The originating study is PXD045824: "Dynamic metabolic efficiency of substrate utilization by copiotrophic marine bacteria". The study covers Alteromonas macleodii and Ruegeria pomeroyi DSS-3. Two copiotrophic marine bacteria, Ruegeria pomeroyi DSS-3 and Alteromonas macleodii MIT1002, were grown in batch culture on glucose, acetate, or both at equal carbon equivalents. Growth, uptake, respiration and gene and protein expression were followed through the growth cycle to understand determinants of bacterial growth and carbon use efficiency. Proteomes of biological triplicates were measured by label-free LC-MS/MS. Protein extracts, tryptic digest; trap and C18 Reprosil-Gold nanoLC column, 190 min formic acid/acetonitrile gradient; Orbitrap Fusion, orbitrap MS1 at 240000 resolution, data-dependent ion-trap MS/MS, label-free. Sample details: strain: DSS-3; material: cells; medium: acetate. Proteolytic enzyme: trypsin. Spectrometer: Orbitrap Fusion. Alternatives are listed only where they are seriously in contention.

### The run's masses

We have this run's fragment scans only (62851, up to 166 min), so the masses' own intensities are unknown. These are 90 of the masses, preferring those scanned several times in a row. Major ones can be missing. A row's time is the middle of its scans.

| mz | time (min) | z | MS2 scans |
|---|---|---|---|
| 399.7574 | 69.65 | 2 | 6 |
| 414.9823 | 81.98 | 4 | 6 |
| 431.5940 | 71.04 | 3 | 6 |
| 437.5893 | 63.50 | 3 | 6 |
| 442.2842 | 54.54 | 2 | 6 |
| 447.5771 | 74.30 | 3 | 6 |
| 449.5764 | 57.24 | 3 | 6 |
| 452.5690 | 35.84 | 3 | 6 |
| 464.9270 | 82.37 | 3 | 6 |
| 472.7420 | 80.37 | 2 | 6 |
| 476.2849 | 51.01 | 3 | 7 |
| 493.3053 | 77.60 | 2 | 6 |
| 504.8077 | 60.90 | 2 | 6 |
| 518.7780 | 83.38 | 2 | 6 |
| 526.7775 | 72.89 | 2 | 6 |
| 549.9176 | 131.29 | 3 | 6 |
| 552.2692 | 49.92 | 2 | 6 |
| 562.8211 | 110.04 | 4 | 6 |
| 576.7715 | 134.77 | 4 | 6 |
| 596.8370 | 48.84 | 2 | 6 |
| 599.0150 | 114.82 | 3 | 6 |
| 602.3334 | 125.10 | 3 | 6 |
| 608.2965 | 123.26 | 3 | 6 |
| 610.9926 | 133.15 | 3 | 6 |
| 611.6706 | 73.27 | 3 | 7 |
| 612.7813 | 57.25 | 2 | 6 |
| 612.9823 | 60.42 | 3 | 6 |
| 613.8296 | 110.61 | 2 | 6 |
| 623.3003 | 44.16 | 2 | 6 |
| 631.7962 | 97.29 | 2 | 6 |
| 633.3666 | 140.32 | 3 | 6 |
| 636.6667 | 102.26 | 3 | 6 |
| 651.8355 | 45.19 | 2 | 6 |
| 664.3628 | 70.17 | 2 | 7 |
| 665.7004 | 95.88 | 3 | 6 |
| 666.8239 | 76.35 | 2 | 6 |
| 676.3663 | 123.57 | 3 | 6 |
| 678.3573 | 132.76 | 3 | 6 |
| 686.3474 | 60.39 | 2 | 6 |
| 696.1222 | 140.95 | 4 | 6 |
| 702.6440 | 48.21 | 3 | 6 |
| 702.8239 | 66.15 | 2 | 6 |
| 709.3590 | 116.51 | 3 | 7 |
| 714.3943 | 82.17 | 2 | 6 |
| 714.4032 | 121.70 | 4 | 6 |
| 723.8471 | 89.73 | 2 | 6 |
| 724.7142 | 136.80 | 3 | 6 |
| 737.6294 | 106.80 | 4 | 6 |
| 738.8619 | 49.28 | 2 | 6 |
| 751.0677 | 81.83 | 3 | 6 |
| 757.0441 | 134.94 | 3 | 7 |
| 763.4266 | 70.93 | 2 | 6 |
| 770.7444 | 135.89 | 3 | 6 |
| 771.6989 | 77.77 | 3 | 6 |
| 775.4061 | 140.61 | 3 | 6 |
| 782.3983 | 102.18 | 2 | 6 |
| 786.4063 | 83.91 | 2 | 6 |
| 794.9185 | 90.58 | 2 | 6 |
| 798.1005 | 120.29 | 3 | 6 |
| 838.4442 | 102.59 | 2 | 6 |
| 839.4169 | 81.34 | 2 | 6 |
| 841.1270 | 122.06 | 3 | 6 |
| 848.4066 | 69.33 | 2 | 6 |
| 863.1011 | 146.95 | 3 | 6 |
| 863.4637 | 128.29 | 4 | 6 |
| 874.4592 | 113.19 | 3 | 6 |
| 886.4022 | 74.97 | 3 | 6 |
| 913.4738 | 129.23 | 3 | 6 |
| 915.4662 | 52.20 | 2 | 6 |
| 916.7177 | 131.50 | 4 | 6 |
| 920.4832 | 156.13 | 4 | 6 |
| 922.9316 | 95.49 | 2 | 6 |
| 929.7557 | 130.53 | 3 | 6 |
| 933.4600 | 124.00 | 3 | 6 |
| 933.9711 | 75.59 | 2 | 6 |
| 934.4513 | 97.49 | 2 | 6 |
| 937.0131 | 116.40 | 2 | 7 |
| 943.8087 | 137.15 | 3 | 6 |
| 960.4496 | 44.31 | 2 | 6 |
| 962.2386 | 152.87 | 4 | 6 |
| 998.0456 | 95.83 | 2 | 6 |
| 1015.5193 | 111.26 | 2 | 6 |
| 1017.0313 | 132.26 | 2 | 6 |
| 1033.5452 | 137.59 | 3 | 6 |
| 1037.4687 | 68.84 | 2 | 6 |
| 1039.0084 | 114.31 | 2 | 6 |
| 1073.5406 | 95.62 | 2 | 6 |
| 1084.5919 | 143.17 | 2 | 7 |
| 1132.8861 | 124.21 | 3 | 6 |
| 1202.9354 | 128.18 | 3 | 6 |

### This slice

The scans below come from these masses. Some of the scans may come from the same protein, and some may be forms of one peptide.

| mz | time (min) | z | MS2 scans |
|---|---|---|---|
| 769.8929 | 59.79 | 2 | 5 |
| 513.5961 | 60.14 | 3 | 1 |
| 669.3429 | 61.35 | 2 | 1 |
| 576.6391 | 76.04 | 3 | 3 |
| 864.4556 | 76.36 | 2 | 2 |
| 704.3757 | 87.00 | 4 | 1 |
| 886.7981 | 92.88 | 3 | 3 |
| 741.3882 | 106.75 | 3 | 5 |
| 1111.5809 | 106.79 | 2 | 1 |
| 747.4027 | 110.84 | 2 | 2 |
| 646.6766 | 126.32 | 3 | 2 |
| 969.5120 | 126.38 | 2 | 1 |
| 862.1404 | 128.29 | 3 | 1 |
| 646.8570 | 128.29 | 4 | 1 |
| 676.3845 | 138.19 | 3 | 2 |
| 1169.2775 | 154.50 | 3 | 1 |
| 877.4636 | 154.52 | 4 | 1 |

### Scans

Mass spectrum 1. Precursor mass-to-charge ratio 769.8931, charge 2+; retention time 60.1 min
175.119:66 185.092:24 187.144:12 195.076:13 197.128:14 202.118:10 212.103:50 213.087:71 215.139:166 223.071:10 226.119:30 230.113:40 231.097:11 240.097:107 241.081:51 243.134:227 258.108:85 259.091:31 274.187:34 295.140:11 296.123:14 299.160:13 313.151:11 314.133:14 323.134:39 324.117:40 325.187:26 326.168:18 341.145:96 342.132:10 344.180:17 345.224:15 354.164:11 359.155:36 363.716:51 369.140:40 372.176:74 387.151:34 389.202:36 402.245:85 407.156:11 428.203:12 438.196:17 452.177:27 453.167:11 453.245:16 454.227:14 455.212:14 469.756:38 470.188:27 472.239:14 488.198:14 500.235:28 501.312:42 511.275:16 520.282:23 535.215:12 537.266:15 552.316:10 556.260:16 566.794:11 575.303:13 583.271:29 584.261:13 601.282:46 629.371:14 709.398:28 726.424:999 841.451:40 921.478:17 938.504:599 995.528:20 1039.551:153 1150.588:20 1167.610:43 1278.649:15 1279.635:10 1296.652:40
Best match: LEEQTPDPQVQVR
How sure: confident
Protein: Polysaccharide biosynthesis/export protein (SPO1756, Q5LSL1)
Labelled peaks:
  726.42 y6
  938.50 y8
  243.13 b2
  215.14 a2
  1039.55 y9
  240.10 internal-EQ-18
  341.15 internal-DPQ
  402.25 y3
  258.11 internal-EQ
  372.18 b3
  213.09 internal-PD
  175.12 y1
  241.08 internal-EE-18
  363.72 y6^2+
  212.10 internal-QT-18
  601.28 b5
  1167.61 y10
  501.31 y4
  1296.65 y11
  230.11 internal-QT
  369.14 internal-EEQ-18
  841.45 y7
  469.76 y8^2+
  359.16 internal-EQT
  274.19 y2
  387.15 internal-EEQ
  259.09 internal-EE
  226.12 internal-PQ
  583.27 b5-18
  500.24 b4
  709.40 y6-17
  325.19 internal-PQV
  185.09 internal-PD-28
  520.28 y9^2+
  1150.59 y10-17
  438.20 internal-PDPQ
  344.18 a3
  921.48 y8-17
  511.28 y9-18^2+
  453.25 internal-PQVQ
  1278.65 y11-18
  537.27 internal-PDPQV
  296.12 internal-TPD-18
  314.13 internal-TPD
  488.20 internal-EEQT
  472.24 a4
  629.37 y5
  584.26 b5-17
  575.30 y10-18^2+
  231.10 internal-EE-28
  354.16 b3-18
  1279.64 y11-17
  202.12 internal-QT-28
  552.32 internal-PQVQV

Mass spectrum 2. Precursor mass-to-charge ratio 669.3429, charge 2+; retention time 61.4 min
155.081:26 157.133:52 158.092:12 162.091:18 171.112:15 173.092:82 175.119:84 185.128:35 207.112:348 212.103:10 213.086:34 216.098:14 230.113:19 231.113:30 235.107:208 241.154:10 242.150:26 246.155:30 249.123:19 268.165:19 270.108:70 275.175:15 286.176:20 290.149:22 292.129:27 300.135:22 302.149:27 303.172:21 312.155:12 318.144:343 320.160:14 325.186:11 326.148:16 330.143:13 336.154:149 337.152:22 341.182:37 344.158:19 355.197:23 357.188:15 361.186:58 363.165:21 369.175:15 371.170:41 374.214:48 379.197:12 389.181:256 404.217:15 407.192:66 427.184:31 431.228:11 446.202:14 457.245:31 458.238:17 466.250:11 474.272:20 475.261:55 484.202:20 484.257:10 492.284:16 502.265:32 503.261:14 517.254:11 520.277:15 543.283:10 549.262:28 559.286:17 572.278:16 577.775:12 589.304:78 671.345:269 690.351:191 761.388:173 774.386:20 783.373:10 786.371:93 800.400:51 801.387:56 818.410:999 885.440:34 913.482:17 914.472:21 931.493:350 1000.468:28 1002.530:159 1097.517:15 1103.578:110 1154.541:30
Best match: SFTALGATNTQAR
How sure: confident
Protein: Polysaccharide biosynthesis/export protein (SPO1756, Q5LSL1)
Labelled peaks:
  818.41 y8
  931.49 y9
  207.11 a2
  318.14 b3-18
  389.18 b4-18
  235.11 b2
  690.35 y6
  761.39 y7
  1002.53 y10
  336.15 b3
  1103.58 y11
  175.12 y1
  173.09 internal-TA
  589.30 y5
  407.19 b4
  801.39 y8-17
  475.26 y4
  800.40 y8-18
  374.21 y3
  502.27 b5-18
  246.16 y2
  231.11 internal-FT-18
  302.15 internal-FTA-18
  155.08 internal-TA-18
  914.47 y9-17
  286.18 internal-TAL
  344.16 internal-NTQ
  268.17 internal-TAL-18
  230.11 internal-TQ
  249.12 internal-FT
  458.24 y4-17
  913.48 y9-18
  559.29 b6-18
  572.28 y5-17
  326.15 internal-NTQ-18
  492.28 a5
  171.11 internal-LG
  357.19 y3-17
  520.28 b5
  216.10 internal-TN
  320.16 internal-FTA
  379.20 a4
  158.09 y1-17
  466.25 y9^2+
  543.28 y11-18^2+
  212.10 internal-TQ-18
Probable co-eluting peptide: ALGPDVDPAEAQR, 2+, precursor 669.84. Ions: b2 185.13, b3 242.15, y6 671.35, y7 786.37, y8 885.44, y9 1000.47, y10 1097.52, y11 1154.54

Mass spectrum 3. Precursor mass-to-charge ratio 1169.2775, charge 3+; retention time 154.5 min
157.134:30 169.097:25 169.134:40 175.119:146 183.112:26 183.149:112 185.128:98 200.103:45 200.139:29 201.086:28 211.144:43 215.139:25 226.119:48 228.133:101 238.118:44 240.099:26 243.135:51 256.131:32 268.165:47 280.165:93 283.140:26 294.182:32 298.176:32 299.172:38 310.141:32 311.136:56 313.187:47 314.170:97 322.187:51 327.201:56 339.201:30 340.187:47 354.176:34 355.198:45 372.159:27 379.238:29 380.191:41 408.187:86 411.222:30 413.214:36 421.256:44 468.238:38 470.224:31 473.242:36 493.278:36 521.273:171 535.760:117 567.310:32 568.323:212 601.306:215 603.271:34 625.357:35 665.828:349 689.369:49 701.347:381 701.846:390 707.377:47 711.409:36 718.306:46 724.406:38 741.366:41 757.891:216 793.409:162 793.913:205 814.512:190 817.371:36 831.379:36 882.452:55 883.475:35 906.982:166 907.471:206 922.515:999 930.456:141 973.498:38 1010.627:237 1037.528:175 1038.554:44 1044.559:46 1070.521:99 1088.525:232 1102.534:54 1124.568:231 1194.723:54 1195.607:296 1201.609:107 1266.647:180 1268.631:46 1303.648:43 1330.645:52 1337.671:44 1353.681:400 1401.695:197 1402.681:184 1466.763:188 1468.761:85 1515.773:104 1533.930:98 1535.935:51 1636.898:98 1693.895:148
Best match: VPFETQDLSALEAIAQVGGLISAASDPTGVFVFR
How sure: confident
Protein: Polysaccharide biosynthesis/export protein (SPO1756, Q5LSL1)
Labelled peaks:
  922.52 y8
  1353.68 y13
  1195.61 y11
  1088.53 b10
  1124.57 y10
  568.32 y4
  1401.70 b13
  1466.76 y14
  1266.65 y12
  1037.53 y9
  1693.90 y17
  175.12 y1
  930.46 b8
  1201.61 b11
  228.13 internal-QV
  1070.52 b10-18
  185.13 internal-AL
  314.17 internal-ALE
  327.20 internal-VGGL
  1330.65 b12
  322.19 y2
  243.14 internal-LE
  313.19 internal-IAQ
  1044.56 y21-17^2+
  718.31 internal-PFETQD
  200.10 internal-AQ
  355.20 internal-PTGV
  238.12 internal-PTG-18
  421.26 y3
  169.13 a2
  724.41 y6
  299.17 internal-AQV
  817.37 b7
  493.28 internal-VFVF
  473.24 b4
  256.13 internal-PTG
  157.13 internal-AL-28
  200.14 internal-QV-28
  201.09 internal-EA
  215.14 internal-LE-28

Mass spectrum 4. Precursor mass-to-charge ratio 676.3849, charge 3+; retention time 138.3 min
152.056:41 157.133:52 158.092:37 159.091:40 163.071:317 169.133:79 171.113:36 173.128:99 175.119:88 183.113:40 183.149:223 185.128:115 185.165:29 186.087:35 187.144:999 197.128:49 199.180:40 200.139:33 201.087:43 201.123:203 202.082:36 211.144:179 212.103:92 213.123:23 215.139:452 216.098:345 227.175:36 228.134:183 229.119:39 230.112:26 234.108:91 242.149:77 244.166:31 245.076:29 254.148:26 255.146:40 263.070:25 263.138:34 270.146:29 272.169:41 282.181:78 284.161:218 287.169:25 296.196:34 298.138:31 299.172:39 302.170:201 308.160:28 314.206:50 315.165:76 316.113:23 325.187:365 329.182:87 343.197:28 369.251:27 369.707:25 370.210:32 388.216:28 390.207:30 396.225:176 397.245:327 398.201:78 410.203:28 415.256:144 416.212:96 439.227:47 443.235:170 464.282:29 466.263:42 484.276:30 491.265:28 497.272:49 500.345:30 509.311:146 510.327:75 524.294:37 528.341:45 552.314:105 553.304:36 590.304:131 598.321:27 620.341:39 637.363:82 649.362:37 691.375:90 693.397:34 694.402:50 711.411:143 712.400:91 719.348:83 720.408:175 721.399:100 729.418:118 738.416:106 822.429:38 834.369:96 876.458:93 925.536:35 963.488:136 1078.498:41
Best match: TISLISGGLTPLANLQTIAGS
How sure: fairly confident
Protein: Polysaccharide biosynthesis/export protein (SPO1756, Q5LSL1)
Labelled peaks:
  187.14 a2
  215.14 b2
  216.10 y3-18
  397.25 b4-18
  163.07 y2
  284.16 b3-18
  302.17 b3
  396.23 internal-PLAN
  509.31 internal-PLANL
  415.26 b4
  711.41 b8-18
  729.42 b8
  234.11 y3
  329.18 y4-18
  637.36 internal-PLANLQ
  282.18 internal-PLA
  242.15 internal-IAG
  315.17 internal-ISGG
  510.33 b5-18
  314.21 internal-ISL
  197.13 b2-18
  528.34 b5
  299.17 internal-LAN
  202.08 internal-SGG
  925.54 b10-18
  296.20 internal-ISL-18
  500.35 a5
  343.20 internal-LQT
Probable co-eluting peptide: INPLNPVDLVIDHSVMIDEFGNPR, 4+, precursor 676.85. Ions: y1 175.12, b2 228.13, y2 272.17, b3 325.19, y4 443.24, b5 552.31, y5 590.30, b6 649.36, y6 719.35, y7 834.37, y9 1078.50

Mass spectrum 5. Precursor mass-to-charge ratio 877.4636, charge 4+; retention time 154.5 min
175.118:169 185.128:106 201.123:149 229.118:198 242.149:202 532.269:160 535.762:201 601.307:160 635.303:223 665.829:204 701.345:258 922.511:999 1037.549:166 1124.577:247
Best match: VPFETQDLSALEAIAQVGGLISAASDPTGVFVFR via the M+1 peak
How sure: tentative
Protein: Polysaccharide biosynthesis/export protein (SPO1756, Q5LSL1), if the peptide is right
Labelled peaks:
  922.51 y8
  1124.58 y10
  229.12 internal-DL
  175.12 y1
  1037.55 y9
  201.12 internal-LS
  185.13 internal-AL

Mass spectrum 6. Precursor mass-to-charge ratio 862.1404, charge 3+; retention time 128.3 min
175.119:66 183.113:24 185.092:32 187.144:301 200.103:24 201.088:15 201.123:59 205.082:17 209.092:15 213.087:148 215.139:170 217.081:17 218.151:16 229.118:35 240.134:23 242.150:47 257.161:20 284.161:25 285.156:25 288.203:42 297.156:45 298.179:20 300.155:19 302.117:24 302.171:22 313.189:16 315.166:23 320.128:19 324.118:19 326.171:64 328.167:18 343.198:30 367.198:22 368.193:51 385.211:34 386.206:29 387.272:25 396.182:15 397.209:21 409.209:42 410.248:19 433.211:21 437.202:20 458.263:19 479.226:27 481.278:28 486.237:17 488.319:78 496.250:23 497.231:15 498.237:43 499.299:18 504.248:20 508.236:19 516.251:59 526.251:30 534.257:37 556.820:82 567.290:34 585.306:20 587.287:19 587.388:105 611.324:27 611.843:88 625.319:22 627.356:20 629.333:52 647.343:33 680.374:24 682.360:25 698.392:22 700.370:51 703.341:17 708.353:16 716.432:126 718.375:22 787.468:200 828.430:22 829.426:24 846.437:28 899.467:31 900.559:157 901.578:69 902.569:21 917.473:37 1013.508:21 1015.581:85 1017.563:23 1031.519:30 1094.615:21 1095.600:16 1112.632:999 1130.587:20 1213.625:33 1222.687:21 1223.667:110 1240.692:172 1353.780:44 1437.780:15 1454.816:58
Best match: TLSTMLAQAGGVTIQPDIAEVTVIR
How sure: confident
Protein: Polysaccharide biosynthesis/export protein (SPO1756, Q5LSL1)
Labelled peaks:
  1112.63 y10
  187.14 a2
  787.47 y7
  1240.69 y11
  215.14 b2
  900.56 y8
  213.09 internal-PD
  716.43 y6
  1223.67 y11-17
  587.39 y5
  611.84 y11-18^2+
  1015.58 y9
  556.82 y10^2+
  488.32 y4
  175.12 y1
  326.17 internal-PDI
  516.25 b5-18
  201.12 internal-LS
  1454.82 y13
  629.33 b6-18
  700.37 b7-18
  242.15 internal-IQ
  1353.78 y12
  288.20 y2
  917.47 b9
  534.26 b5
  229.12 internal-DI
  385.21 b4-18
  1213.63 b13-18
  647.34 b6
  185.09 internal-PD-28
  899.47 b9-18
  526.25 internal-PDIAE
  343.20 internal-TIQ
  1031.52 b11
  846.44 b8
  284.16 b3-18
  387.27 y3
  285.16 internal-AGGV
  302.12 internal-STM-18
  183.11 internal-LS-18
  200.10 internal-AQ
  829.43 b8-18 iso1
  315.17 internal-GGVT
  1017.56 y20-17^2+
  302.17 b3
  828.43 b8-18
  625.32 internal-PDIAEV
  718.38 b7
  1094.62 y10-18
  1222.69 y11-18
  1013.51 b11-18
  397.21 internal-PDIA
  433.21 internal-LSTM
  1130.59 b12
  300.16 internal-DIA
  320.13 internal-STM
  1095.60 y10-17
  313.19 internal-LAQ
  201.09 internal-AE

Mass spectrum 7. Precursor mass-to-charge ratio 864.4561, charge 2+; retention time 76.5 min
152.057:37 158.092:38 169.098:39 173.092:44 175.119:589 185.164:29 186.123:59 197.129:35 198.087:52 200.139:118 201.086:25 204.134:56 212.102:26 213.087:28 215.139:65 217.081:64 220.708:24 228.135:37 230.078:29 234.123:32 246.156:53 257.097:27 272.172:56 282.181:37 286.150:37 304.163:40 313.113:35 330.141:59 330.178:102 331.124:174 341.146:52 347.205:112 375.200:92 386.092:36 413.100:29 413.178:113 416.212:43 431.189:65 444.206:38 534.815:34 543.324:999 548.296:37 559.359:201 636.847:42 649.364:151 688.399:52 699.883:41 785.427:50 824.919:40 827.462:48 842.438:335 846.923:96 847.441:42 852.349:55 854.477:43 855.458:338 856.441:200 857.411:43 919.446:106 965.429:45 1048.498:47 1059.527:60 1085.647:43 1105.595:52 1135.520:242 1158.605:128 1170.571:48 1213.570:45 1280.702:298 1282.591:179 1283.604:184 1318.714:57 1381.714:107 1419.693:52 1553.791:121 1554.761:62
Best match: ASGNTPDQLREVITAR
How sure: confident
Protein: Polysaccharide biosynthesis/export protein (SPO1756, Q5LSL1)
Labelled peaks:
  543.32 y9^2+
  175.12 y1
  855.46 precursor-18^2+
  1280.70 y11-17
  559.36 y5
  649.36 y11^2+
  1553.79 b15
  413.18 b5-18
  347.21 y3
  1381.71 b13
  330.18 y3-17
  215.14 internal-IT
  431.19 b5
  330.14 b4
  246.16 y2
  688.40 y6
  341.15 internal-PDQ
  198.09 b3-18
  785.43 y14^2+
  173.09 internal-TA
  1085.65 y9
  699.88 y12^2+
  158.09 y1-17
  286.15 internal-RE
  197.13 internal-IT-18
  313.11 b4-17
  534.82 y9-17^2+
  213.09 internal-PD
Probable co-eluting peptide: TDNLFSEDQTTVAER, 2+, precursor 863.40. Ions: b2 217.08, y2 304.16, b3 331.12, y3 375.20, b4 444.21, y8 919.45, y10 1135.52, y11 1282.59

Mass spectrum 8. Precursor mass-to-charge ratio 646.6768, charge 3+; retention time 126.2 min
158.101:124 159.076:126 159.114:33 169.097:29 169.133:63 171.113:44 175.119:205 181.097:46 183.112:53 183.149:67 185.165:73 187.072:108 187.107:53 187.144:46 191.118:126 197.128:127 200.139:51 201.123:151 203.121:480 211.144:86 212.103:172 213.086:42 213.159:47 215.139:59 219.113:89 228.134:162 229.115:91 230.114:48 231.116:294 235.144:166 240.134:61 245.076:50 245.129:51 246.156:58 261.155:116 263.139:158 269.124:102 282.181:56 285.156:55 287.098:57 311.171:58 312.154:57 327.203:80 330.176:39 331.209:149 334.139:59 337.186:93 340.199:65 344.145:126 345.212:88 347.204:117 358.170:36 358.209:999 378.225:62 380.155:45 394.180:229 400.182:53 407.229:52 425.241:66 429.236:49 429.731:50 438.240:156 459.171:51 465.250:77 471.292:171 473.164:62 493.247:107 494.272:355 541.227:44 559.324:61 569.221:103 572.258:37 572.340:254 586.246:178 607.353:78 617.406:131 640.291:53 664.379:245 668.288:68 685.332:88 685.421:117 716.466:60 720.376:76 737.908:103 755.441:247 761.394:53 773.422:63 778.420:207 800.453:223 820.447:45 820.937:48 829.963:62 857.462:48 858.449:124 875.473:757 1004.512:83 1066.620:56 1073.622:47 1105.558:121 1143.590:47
Best match: MVYVLNLTEPNGLFTAR
How sure: confident
Protein: Polysaccharide biosynthesis/export protein (SPO1756, Q5LSL1)
Labelled peaks:
  875.47 y8
  203.12 a2
  494.27 y4
  231.12 b2
  664.38 y6
  394.18 b3
  778.42 y7
  175.12 y1
  438.24 y8^2+
  858.45 y8-17
  1105.56 y10
  347.20 y3
  493.25 b4
  269.12 internal-PNG
  1004.51 y9
  327.20 internal-VLN
  607.35 y5
  465.25 a4
  720.38 b6
  246.16 y2
  285.16 internal-NGL
  761.39 y7-17
  429.73 y8-17^2+
  429.24 y8-18^2+
  857.46 y8-18
  330.18 y3-17
Probable co-eluting peptide: DADGNLVLDDLDLTLPGGK, 3+, precursor 647.66. Ions: b2 187.07, y3 261.16, y4 358.21, y5 471.29, b5 473.16, y6 572.34, b6 586.25, y7 685.42, y8 800.45, y11 1143.59

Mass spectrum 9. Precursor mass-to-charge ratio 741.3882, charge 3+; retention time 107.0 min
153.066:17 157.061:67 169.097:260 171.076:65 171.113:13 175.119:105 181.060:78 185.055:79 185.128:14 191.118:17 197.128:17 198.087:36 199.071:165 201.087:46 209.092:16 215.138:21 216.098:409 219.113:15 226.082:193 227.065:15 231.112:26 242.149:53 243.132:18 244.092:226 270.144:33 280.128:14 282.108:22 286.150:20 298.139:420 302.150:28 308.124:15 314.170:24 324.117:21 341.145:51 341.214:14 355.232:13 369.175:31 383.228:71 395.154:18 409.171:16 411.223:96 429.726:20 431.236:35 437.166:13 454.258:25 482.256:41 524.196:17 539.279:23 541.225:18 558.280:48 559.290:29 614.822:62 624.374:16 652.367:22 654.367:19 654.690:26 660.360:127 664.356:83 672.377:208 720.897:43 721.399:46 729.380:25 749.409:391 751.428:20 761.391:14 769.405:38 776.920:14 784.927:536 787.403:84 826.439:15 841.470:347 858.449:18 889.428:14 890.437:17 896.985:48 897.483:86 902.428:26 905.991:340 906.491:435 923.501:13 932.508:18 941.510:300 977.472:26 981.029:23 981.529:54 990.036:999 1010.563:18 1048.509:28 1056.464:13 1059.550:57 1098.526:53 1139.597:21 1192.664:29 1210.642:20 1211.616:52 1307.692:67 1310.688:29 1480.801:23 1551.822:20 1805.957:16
Best match: NEPAEIAGLVLGRDDLQGAQR
How sure: confident
Protein: Polysaccharide biosynthesis/export protein (SPO1756, Q5LSL1)
Labelled peaks:
  990.04 y19^2+
  784.93 y15^2+
  906.49 y17^2+ iso1
  298.14 internal-EPA
  216.10 a2
  749.41 y14^2+
  841.47 y16^2+
  905.99 y17^2+
  941.51 y18^2+
  169.10 internal-PA
  244.09 b2
  672.38 y6
  226.08 b2-18
  660.36 y19^3+
  175.12 y1
  411.22 internal-PAEI
  897.48 y17-17^2+
  787.40 y7
  664.36 y12^2+
  614.82 y11^2+
  981.53 y19-17^2+
  242.15 internal-LQ
  1098.53 y10-17
  1211.62 y11-17
  341.15 b3
  558.28 y10^2+
  896.99 y17-18^2+
  201.09 internal-AE
  721.40 y13^2+ iso1
  720.90 y13^2+
  431.24 y4
  559.29 y5
  1310.69 y12-17
  902.43 y8
  314.17 internal-AEI
  981.03 y19-18^2+
  539.28 internal-PAEIAG
  324.12 b3-17
  215.14 internal-EI-28
  286.15 y2-17
  1551.82 y15-17
  932.51 y18-18^2+
  243.13 internal-EI
  395.15 b4-17
  541.23 b5
  524.20 b5-17
  227.07 b2-17
  280.13 internal-EPA-18
  185.13 internal-IA
  171.11 internal-GL
  355.23 internal-IAGL

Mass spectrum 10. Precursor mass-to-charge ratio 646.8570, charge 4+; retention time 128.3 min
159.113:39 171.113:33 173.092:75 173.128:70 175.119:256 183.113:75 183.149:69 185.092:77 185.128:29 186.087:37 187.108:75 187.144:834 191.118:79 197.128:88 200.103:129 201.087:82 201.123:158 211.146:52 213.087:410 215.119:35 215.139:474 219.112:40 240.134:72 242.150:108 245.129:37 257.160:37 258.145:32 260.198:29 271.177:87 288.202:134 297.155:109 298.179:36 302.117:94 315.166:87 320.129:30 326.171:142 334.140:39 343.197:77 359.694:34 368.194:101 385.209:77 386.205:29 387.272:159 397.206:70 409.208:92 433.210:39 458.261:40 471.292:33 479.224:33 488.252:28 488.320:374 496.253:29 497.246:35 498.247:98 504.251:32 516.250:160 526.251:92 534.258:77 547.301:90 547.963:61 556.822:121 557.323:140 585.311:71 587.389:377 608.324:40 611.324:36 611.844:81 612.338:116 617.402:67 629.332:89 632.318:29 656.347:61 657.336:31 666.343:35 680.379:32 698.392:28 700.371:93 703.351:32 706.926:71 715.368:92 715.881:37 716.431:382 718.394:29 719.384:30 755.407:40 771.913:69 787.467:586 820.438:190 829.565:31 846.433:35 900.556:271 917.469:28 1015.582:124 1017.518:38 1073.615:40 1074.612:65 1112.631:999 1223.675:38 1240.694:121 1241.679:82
Same neutral mass as scan 6, in a different charge state and at about the same time. Shared peaks include scan 6's y5, y6, y7, y8, y9, y10, y10^2+ and y11.
Best match: TLSTMLAQAGGVTIQPDIAEVTVIR
How sure: confident
Protein: Polysaccharide biosynthesis/export protein (SPO1756, Q5LSL1)
Labelled peaks:
  1112.63 y10
  187.14 a2
  787.47 y7
  215.14 b2
  213.09 internal-PD
  716.43 y6
  587.39 y5
  488.32 y4
  900.56 y8
  175.12 y1
  516.25 b5-18
  387.27 y3
  201.12 internal-LS
  326.17 internal-PDI
  557.32 y10^2+ iso1
  288.20 y2
  200.10 internal-AQ
  1015.58 y9
  1240.69 y11
  556.82 y10^2+
  612.34 y11-17^2+
  242.15 internal-IQ
  302.12 internal-STM-18
  700.37 b7-18
  526.25 internal-PDIAE
  629.33 b6-18
  197.13 b2-18
  271.18 y2-17
  315.17 internal-GGVT
  201.09 internal-AE
  611.84 y11-18^2+
  185.09 internal-PD-28
  385.21 b4-18
  534.26 b5
  343.20 internal-TIQ
  183.11 internal-LS-18
  173.09 internal-AE-28
  240.13 internal-GVT-18
  397.21 internal-PDIA
  173.13 internal-LS-28
  433.21 internal-LSTM
  1223.68 y11-17
  186.09 internal-AGG
  846.43 b8
  471.29 y4-17
  258.15 internal-GVT
  320.13 internal-STM
  185.13 internal-LA
  917.47 b9

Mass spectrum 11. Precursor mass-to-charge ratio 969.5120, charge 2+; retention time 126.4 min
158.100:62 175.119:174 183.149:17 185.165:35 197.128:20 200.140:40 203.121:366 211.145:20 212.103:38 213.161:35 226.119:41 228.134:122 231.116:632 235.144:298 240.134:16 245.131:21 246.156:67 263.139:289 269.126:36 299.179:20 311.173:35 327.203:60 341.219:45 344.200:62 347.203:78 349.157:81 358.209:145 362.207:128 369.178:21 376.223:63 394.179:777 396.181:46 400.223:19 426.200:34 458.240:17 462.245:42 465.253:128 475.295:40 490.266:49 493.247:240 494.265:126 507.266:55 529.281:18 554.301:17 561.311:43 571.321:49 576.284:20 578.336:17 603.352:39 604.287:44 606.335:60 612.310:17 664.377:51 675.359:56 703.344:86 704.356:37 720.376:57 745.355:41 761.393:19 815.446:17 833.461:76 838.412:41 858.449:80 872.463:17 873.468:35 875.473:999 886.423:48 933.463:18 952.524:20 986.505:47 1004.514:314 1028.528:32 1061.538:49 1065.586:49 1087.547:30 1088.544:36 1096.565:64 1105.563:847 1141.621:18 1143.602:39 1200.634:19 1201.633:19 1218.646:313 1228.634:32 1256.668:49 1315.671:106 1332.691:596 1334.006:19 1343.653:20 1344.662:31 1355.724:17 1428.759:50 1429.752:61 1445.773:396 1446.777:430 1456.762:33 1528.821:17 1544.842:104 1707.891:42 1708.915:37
Same neutral mass as scan 8, in a different charge state and at about the same time. The peaks in common include scan 8's b6, y1, y2, y3, y6, y8, y9 and y10.
Best match: MVYVLNLTEPNGLFTAR
How sure: confident
Protein: Polysaccharide biosynthesis/export protein (SPO1756, Q5LSL1)
Labelled peaks:
  875.47 y8
  1105.56 y10
  394.18 b3
  231.12 b2
  1332.69 y12
  1446.78 y13 iso1
  1445.77 y13
  203.12 a2
  1004.51 y9
  1218.65 y11
  235.14 internal-VY-28
  263.14 internal-VY
  493.25 b4
  175.12 y1
  362.21 internal-VYV
  465.25 a4
  228.13 internal-LN
  1315.67 y12-17
  1544.84 y14
  703.34 b6-17
  858.45 y8-17
  347.20 y3
  833.46 b7
  246.16 y2
  376.22 internal-YVL
  1429.75 y13-17 iso1
  327.20 internal-VLN
  606.34 b5
  720.38 b6
  664.38 y6
  1428.76 y13-17
  490.27 internal-YVLN
  986.51 y9-18
  341.22 internal-LNL
  1707.89 y15
  200.14 internal-LN-28
  212.10 internal-PN
  269.13 internal-PNG
  1088.54 y10-17
  185.17 internal-VL-28
  213.16 internal-VL
  1087.55 y10-18
  1201.63 y11-18 iso1
  1200.63 y11-18
  761.39 y7-17
  578.34 a5
  815.45 b7-18

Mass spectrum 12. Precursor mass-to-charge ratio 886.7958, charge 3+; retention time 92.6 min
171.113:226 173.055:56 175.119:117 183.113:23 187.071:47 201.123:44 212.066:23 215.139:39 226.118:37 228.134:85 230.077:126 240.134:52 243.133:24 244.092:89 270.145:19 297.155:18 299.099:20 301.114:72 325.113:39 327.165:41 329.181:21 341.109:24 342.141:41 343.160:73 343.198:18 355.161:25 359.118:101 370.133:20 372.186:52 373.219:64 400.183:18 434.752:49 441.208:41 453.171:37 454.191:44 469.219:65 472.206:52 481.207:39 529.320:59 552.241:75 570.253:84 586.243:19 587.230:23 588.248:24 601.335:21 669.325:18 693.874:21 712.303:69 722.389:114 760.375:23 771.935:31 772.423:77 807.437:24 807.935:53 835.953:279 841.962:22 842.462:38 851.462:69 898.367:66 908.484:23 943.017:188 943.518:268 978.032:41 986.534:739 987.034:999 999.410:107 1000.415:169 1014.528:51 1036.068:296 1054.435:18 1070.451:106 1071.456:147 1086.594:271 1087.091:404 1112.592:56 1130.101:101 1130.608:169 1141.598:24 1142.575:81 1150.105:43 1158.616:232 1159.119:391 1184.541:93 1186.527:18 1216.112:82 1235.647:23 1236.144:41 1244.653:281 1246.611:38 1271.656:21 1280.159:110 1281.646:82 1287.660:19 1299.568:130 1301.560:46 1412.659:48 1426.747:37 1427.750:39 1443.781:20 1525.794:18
Best match: VAGDGSTVSLTGAVGGQGIYPIERPTR
How sure: confident
Protein: Polysaccharide biosynthesis/export protein (SPO1756, Q5LSL1)
Labelled peaks:
  987.03 y19^2+ iso1
  986.53 y19^2+
  1087.09 y21^2+ iso1
  1159.12 y23^2+ iso1
  1036.07 y20^2+
  1244.65 y25^2+
  835.95 y16^2+
  1086.59 y21^2+
  943.52 y18^2+ iso1
  1158.62 y23^2+
  171.11 b2
  943.02 y18^2+
  1130.61 y22^2+ iso1
  230.08 internal-GDG
  175.12 y1
  722.39 y13^2+
  1280.16 y26^2+
  1130.10 y22^2+
  244.09 internal-AGD
  228.13 b3
  570.25 b7-18
  343.16 b4
  301.11 internal-AGDG
  373.22 y3
  529.32 y4
  173.06 internal-GD
  372.19 a5
  1014.53 y8-17
  434.75 y7^2+
  201.12 internal-TV
  1150.11 y23-17^2+
  1236.14 y25-18^2+ iso1
  215.14 internal-LT
  1427.75 y13-17 iso1
  1426.75 y13-17
  807.44 y15^2+
  243.13 internal-IE
  183.11 internal-TV-18
  1235.65 y25-18^2+
  329.18 internal-TGAV
  693.87 y12^2+
  601.34 y10^2+
  1271.66 y26-17^2+
  1443.78 y13
  669.33 b8-18
  343.20 internal-LTGA
  400.18 b5

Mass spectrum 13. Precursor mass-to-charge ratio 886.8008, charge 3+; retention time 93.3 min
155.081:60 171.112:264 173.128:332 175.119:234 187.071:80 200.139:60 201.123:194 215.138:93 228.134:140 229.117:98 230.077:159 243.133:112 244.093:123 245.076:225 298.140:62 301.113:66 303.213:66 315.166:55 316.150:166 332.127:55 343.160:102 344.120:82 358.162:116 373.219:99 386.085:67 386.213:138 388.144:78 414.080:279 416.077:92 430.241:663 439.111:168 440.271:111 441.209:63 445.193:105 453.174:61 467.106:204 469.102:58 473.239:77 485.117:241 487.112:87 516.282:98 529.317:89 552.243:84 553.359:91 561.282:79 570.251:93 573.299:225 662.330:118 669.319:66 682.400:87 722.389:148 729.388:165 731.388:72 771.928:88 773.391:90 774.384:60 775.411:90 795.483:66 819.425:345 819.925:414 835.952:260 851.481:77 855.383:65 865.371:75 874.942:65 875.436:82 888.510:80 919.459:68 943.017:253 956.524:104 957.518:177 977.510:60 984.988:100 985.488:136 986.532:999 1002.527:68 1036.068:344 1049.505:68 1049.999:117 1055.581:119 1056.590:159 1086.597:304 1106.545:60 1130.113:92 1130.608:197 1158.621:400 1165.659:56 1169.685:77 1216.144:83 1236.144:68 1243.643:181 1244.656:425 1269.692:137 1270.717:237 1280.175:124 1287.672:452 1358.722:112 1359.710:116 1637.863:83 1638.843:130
The same precursor as scan 12. Shared peaks include scan 12's y18^2+, y19^2+, y20^2+, y21^2+, y22^2+, y23^2+, y25^2+ and y26^2+.
Best match: VAGDGSTVSLTGAVGGQGIYPIERPTR
How sure: confident
Protein: Polysaccharide biosynthesis/export protein (SPO1756, Q5LSL1)
Labelled peaks:
  986.53 y19^2+
  1244.66 y25^2+
  1158.62 y23^2+
  1036.07 y20^2+
  1086.60 y21^2+
  171.11 b2
  835.95 y16^2+
  943.02 y18^2+
  175.12 y1
  1130.61 y22^2+ iso1
  230.08 internal-GDG
  722.39 y13^2+
  228.13 b3
  1280.18 y26^2+
  244.09 internal-AGD
  343.16 b4
  373.22 y3
  516.28 y8^2+
  570.25 b7-18
  1130.11 y22^2+
  529.32 y4
  771.93 y14^2+
  1216.14 y24^2+
  851.48 y7-17
  1236.14 y25-17^2+
  669.32 b8-18
  301.11 internal-AGDG
  200.14 a3
  315.17 a4
Probable co-eluting peptide: SLDELEMAEPC[+57.0215]SQQELLEIHRK, 3+, precursor 885.76. Ions: b2 201.12, y2 303.21, b3 316.15, y3 440.27, b4 445.19, y4 553.36, y5 682.40, y6 795.48

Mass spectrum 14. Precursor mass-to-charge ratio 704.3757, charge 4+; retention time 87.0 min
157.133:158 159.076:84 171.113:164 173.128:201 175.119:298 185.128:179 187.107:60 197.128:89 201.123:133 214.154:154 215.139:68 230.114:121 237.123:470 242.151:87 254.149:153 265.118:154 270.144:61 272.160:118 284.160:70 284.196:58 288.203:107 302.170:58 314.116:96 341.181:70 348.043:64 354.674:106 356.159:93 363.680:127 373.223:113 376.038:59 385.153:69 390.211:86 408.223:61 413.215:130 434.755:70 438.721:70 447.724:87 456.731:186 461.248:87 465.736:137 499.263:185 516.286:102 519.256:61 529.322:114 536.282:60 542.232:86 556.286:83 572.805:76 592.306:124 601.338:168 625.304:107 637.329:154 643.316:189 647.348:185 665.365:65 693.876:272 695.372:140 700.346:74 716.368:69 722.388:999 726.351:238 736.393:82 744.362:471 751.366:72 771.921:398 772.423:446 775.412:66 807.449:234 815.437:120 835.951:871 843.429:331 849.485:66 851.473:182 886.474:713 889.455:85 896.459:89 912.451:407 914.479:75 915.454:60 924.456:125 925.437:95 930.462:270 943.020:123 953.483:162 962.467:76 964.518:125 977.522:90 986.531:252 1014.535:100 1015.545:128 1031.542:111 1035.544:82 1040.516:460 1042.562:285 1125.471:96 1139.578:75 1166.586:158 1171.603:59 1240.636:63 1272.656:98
Against scan 13, the neutral mass is about 156.09 Da heavier. Shared peaks include that scan's y3, y4, y8^2+, y13^2+, y14^2+, y16^2+, y18^2+ and y19^2+. Moved by the same mass: scan 13's b4 to 499.26 (b5 here).
Best match: RVAGDGSTVSLTGAVGGQGIYPIERPTR
How sure: confident
Protein: Polysaccharide biosynthesis/export protein (SPO1756, Q5LSL1)
Labelled peaks:
  722.39 y13^2+
  835.95 y16^2+
  886.47 y17^2+
  744.36 b8
  772.42 y14^2+ iso1
  912.45 b10-18
  771.92 y14^2+
  843.43 b9
  175.12 y1
  693.88 y12^2+
  930.46 b10
  986.53 y19^2+
  726.35 b8-18
  807.45 y15^2+
  173.13 internal-TV-28
  643.32 b7
  456.73 b10-18^2+
  499.26 b5
  851.47 y7-17
  601.34 y10^2+
  171.11 internal-VA
  254.15 internal-LTG-18
  465.74 b10^2+
  201.12 internal-TV
  413.22 b9-18^2+
  363.68 b8-18^2+
  592.31 b13-18^2+
  943.02 y18^2+
  230.11 internal-TGA
  815.44 a9
  272.16 internal-LTG
  529.32 y4
  373.22 y3
  625.30 b7-18
  516.29 y8^2+
  1014.54 y8-17
  1272.66 b14
  977.52 y19-18^2+
  197.13 internal-LT-18
  159.08 internal-TG
  556.29 b6
  572.81 b12^2+
  434.76 y7^2+
  284.16 internal-SLT-18
  716.37 a8
  215.14 internal-LT
  665.37 y11^2+
  187.11 internal-VS
  302.17 internal-SLT

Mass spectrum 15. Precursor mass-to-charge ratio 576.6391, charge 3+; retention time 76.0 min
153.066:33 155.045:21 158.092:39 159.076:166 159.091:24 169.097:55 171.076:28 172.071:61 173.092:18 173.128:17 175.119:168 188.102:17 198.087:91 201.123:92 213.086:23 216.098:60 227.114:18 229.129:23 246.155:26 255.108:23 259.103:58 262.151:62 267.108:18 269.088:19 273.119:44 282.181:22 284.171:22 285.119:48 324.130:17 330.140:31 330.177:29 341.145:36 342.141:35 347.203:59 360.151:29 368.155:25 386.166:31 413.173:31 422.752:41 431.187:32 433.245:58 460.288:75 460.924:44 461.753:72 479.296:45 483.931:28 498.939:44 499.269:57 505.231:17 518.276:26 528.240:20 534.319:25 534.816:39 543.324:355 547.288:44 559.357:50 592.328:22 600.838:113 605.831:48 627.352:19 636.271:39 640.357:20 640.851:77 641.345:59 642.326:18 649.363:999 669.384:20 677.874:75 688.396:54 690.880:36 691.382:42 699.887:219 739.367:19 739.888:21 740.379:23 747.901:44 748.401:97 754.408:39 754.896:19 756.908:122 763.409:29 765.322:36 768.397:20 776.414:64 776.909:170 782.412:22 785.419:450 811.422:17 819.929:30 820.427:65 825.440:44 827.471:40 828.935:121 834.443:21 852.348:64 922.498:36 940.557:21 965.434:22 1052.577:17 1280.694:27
The same neutral mass as scan 7, at another charge and at about the same time. The peaks in common include that scan's y2, y3, y5, y6, y9^2+, y11^2+, y12^2+ and y14^2+.
Best match: ASGNTPDQLREVITAR
How sure: confident
Protein: Polysaccharide biosynthesis/export protein (SPO1756, Q5LSL1)
Labelled peaks:
  649.36 y11^2+
  785.42 y14^2+
  543.32 y9^2+
  699.89 y12^2+
  776.91 y14-17^2+
  175.12 y1
  159.08 b2
  756.91 y13^2+
  828.94 y15^2+
  600.84 y10^2+
  748.40 y13-17^2+
  198.09 b3-18
  640.85 y11-17^2+
  460.29 y4
  820.43 y15-17^2+
  776.41 y14-18^2+
  172.07 internal-GN
  216.10 b3
  347.20 y3
  259.10 internal-SGN
  688.40 y6
  559.36 y5
  479.30 y8^2+
  747.90 y13-18^2+
  273.12 internal-GNT
  691.38 y12-18^2+ iso1
  422.75 y7^2+
  827.47 y7-17
  534.82 y9-17^2+
  158.09 y1-17
  341.15 internal-PDQ
  690.88 y12-18^2+
  431.19 b5
  330.14 b4
  413.17 b5-18
  819.93 y15-18^2+
  360.15 internal-SGNT
  330.18 y3-17
  1280.69 y11-17
  246.16 y2
  534.32 y9-18^2+
  255.11 internal-GNT-18
  213.09 internal-PD
  229.13 y2-17
  592.33 y10-17^2+
  940.56 y8-17
  640.36 y11-18^2+
  768.40 b15-18^2+
  528.24 b6
  739.37 internal-PDQLRE
  173.09 internal-TA
  188.10 a3

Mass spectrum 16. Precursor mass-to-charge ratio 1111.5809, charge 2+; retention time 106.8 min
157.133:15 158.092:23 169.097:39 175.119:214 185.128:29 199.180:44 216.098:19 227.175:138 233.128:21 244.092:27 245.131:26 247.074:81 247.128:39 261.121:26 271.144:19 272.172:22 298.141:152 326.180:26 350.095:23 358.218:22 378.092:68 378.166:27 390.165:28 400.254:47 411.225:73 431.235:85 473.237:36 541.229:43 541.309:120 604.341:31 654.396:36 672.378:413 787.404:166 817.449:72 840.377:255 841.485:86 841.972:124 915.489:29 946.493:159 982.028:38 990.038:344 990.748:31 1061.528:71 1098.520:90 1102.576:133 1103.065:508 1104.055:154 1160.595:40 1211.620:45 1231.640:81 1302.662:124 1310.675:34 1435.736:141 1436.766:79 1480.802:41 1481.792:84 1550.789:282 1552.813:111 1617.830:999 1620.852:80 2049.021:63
Same neutral mass as scan 9, in a different charge state and at about the same time. The peaks in common include that scan's b2, b5, y1, y4, y6, y7 and y19^2+.
Best match: NEPAEIAGLVLGRDDLQGAQR
How sure: fairly confident
Protein: Polysaccharide biosynthesis/export protein (SPO1756, Q5LSL1)
Labelled peaks:
  1103.07 precursor-17^2+
  672.38 y6
  990.04 y19^2+
  1550.79 b15
  175.12 y1
  787.40 y7
  298.14 internal-EPA
  1435.74 b14
  1102.58 precursor-18^2+
  1098.52 y10-17
  431.24 y4
  411.23 internal-PAEI
  1211.62 y11-17
  541.23 b5
  1480.80 y14-17
  169.10 internal-PA
  1310.68 y12-17
  185.13 internal-IA
  244.09 b2
  158.09 y1-17
  216.10 a2
  157.13 internal-IA-28

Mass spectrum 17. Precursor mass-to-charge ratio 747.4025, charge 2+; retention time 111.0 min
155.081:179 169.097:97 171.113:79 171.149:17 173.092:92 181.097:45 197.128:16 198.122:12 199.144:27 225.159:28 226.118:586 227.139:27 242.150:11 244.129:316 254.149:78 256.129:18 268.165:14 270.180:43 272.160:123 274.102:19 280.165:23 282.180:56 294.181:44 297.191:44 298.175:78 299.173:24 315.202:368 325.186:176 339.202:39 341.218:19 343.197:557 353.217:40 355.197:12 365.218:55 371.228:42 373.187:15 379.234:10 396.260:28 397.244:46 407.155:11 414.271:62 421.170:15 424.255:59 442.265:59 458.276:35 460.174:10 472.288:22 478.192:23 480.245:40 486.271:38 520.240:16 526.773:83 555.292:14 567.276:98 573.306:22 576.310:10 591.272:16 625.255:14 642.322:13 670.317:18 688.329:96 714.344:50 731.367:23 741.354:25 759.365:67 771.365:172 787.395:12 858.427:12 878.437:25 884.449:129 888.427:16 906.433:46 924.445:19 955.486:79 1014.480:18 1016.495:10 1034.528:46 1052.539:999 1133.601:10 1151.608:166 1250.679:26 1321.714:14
Best match: ATAVVPALGFSDAFK
How sure: confident
Protein: Polysaccharide biosynthesis/export protein (SPO1756, Q5LSL1)
Labelled peaks:
  1052.54 y10
  226.12 b3-18
  343.20 b4
  315.20 a4
  244.13 b3
  155.08 b2-18
  325.19 b4-18
  771.37 y7
  1151.61 y11
  884.45 y8
  272.16 internal-TAV
  567.28 y5
  169.10 internal-PA
  173.09 b2
  526.77 y10^2+
  171.11 internal-AV
  955.49 y9
  254.15 internal-TAV-18
  414.27 a5
  442.27 b5
  424.26 b5-18
  282.18 internal-PAL
  365.22 y3
  714.34 y6
  1034.53 y10-18
  294.18 y2
  270.18 internal-AVV
  371.23 internal-TAVV
  480.25 y4
  339.20 internal-PALG
  486.27 internal-PALGF
  199.14 internal-VV
  1250.68 y12
  573.31 internal-PALGFS
  274.10 internal-SDA
  171.15 internal-VV-28
  197.13 internal-VP
  421.17 internal-FSDA
  1321.71 y13
  268.17 internal-VPA
  242.15 internal-ALG
  407.16 internal-GFSD
  576.31 y11^2+
  1133.60 y11-18

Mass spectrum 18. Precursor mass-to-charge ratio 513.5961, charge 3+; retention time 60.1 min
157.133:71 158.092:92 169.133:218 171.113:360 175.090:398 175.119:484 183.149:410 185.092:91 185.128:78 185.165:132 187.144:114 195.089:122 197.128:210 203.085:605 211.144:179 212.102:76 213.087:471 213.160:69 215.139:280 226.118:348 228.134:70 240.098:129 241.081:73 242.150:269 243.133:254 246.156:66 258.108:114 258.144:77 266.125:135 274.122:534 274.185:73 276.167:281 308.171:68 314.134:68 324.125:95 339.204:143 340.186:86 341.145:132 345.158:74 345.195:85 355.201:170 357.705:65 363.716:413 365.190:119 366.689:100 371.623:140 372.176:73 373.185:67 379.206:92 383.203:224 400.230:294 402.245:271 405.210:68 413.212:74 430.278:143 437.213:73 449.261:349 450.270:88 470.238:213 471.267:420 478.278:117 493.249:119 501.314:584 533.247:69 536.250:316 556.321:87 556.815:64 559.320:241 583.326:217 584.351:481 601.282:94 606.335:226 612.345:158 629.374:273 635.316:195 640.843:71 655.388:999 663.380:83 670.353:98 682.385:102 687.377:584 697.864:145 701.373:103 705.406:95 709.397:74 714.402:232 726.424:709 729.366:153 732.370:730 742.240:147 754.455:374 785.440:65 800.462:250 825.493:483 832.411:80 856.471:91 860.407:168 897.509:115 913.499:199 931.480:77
Same neutral mass as scan 1, at another charge and at about the same time. Recurring here: that scan's b5, y1, y2, y3, y4, y5, y6 and y6^2+.
Best match: LEEQTPDPQVQVR
How sure: confident
Protein: Polysaccharide biosynthesis/export protein (SPO1756, Q5LSL1)
Labelled peaks:
  726.42 y6
  501.31 y4
  175.12 y1
  363.72 y6^2+
  215.14 a2
  629.37 y5
  402.25 y3
  243.13 b2
  355.20 y6-17^2+
  612.35 y5-17
  601.28 b5
  158.09 y1-17
  709.40 y6-17
  274.19 y2
  372.18 b3
Probable co-eluting peptide: IAGHVQVTPVMETR, 3+, precursor 513.28. Ions: b2 185.13, b3 242.15, y2 276.17, b4 379.21, y3 405.21, b5 478.28, y4 536.25, b6 606.34, y5 635.32, b7 705.41, y6 732.37

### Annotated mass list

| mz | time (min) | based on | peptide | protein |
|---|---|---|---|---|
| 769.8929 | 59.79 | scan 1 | LEEQTPDPQVQVR | Polysaccharide biosynthesis/export protein (Q5LSL1) |
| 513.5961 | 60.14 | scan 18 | LEEQTPDPQVQVR | Polysaccharide biosynthesis/export protein (Q5LSL1) |
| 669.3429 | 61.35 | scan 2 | SFTALGATNTQAR | Polysaccharide biosynthesis/export protein (Q5LSL1) |
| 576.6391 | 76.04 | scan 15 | ASGNTPDQLREVITAR | Polysaccharide biosynthesis/export protein (Q5LSL1) |
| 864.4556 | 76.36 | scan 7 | ASGNTPDQLREVITAR | Polysaccharide biosynthesis/export protein (Q5LSL1) |
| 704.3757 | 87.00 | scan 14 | RVAGDGSTVSLTGAVGGQGIYPIERPTR | Polysaccharide biosynthesis/export protein (Q5LSL1) |
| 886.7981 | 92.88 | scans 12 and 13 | VAGDGSTVSLTGAVGGQGIYPIERPTR | Polysaccharide biosynthesis/export protein (Q5LSL1) |
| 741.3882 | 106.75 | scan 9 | NEPAEIAGLVLGRDDLQGAQR | Polysaccharide biosynthesis/export protein (Q5LSL1) |
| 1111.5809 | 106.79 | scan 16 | NEPAEIAGLVLGRDDLQGAQR | Polysaccharide biosynthesis/export protein (Q5LSL1) |
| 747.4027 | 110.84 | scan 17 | ATAVVPALGFSDAFK | Polysaccharide biosynthesis/export protein (Q5LSL1) |
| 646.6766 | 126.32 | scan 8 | MVYVLNLTEPNGLFTAR | Polysaccharide biosynthesis/export protein (Q5LSL1) |
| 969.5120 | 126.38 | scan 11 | MVYVLNLTEPNGLFTAR | Polysaccharide biosynthesis/export protein (Q5LSL1) |
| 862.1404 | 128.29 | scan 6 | TLSTMLAQAGGVTIQPDIAEVTVIR | Polysaccharide biosynthesis/export protein (Q5LSL1) |
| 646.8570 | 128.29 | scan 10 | TLSTMLAQAGGVTIQPDIAEVTVIR | Polysaccharide biosynthesis/export protein (Q5LSL1) |
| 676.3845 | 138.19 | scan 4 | TISLISGGLTPLANLQTIAGS | Polysaccharide biosynthesis/export protein (Q5LSL1) |
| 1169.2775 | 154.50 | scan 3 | VPFETQDLSALEAIAQVGGLISAASDPTGVFVFR | Polysaccharide biosynthesis/export protein (Q5LSL1) |
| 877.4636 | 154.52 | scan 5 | VPFETQDLSALEAIAQVGGLISAASDPTGVFVFR via the M+1 peak (uncertain) | Polysaccharide biosynthesis/export protein (Q5LSL1), if the peptide is right |

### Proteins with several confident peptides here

- Scans 1, 2, 3, 4, 6, 7, 8, 9, 10, 11, 12, 13, 14, 15, 16, 17 and 18: 11 peptides of Polysaccharide biosynthesis/export protein (SPO1756, Q5LSL1). These scans cover residues 59-73, 133-214, 250-334 and 357-377 of its 377 residues. Scan 5 may belong here too.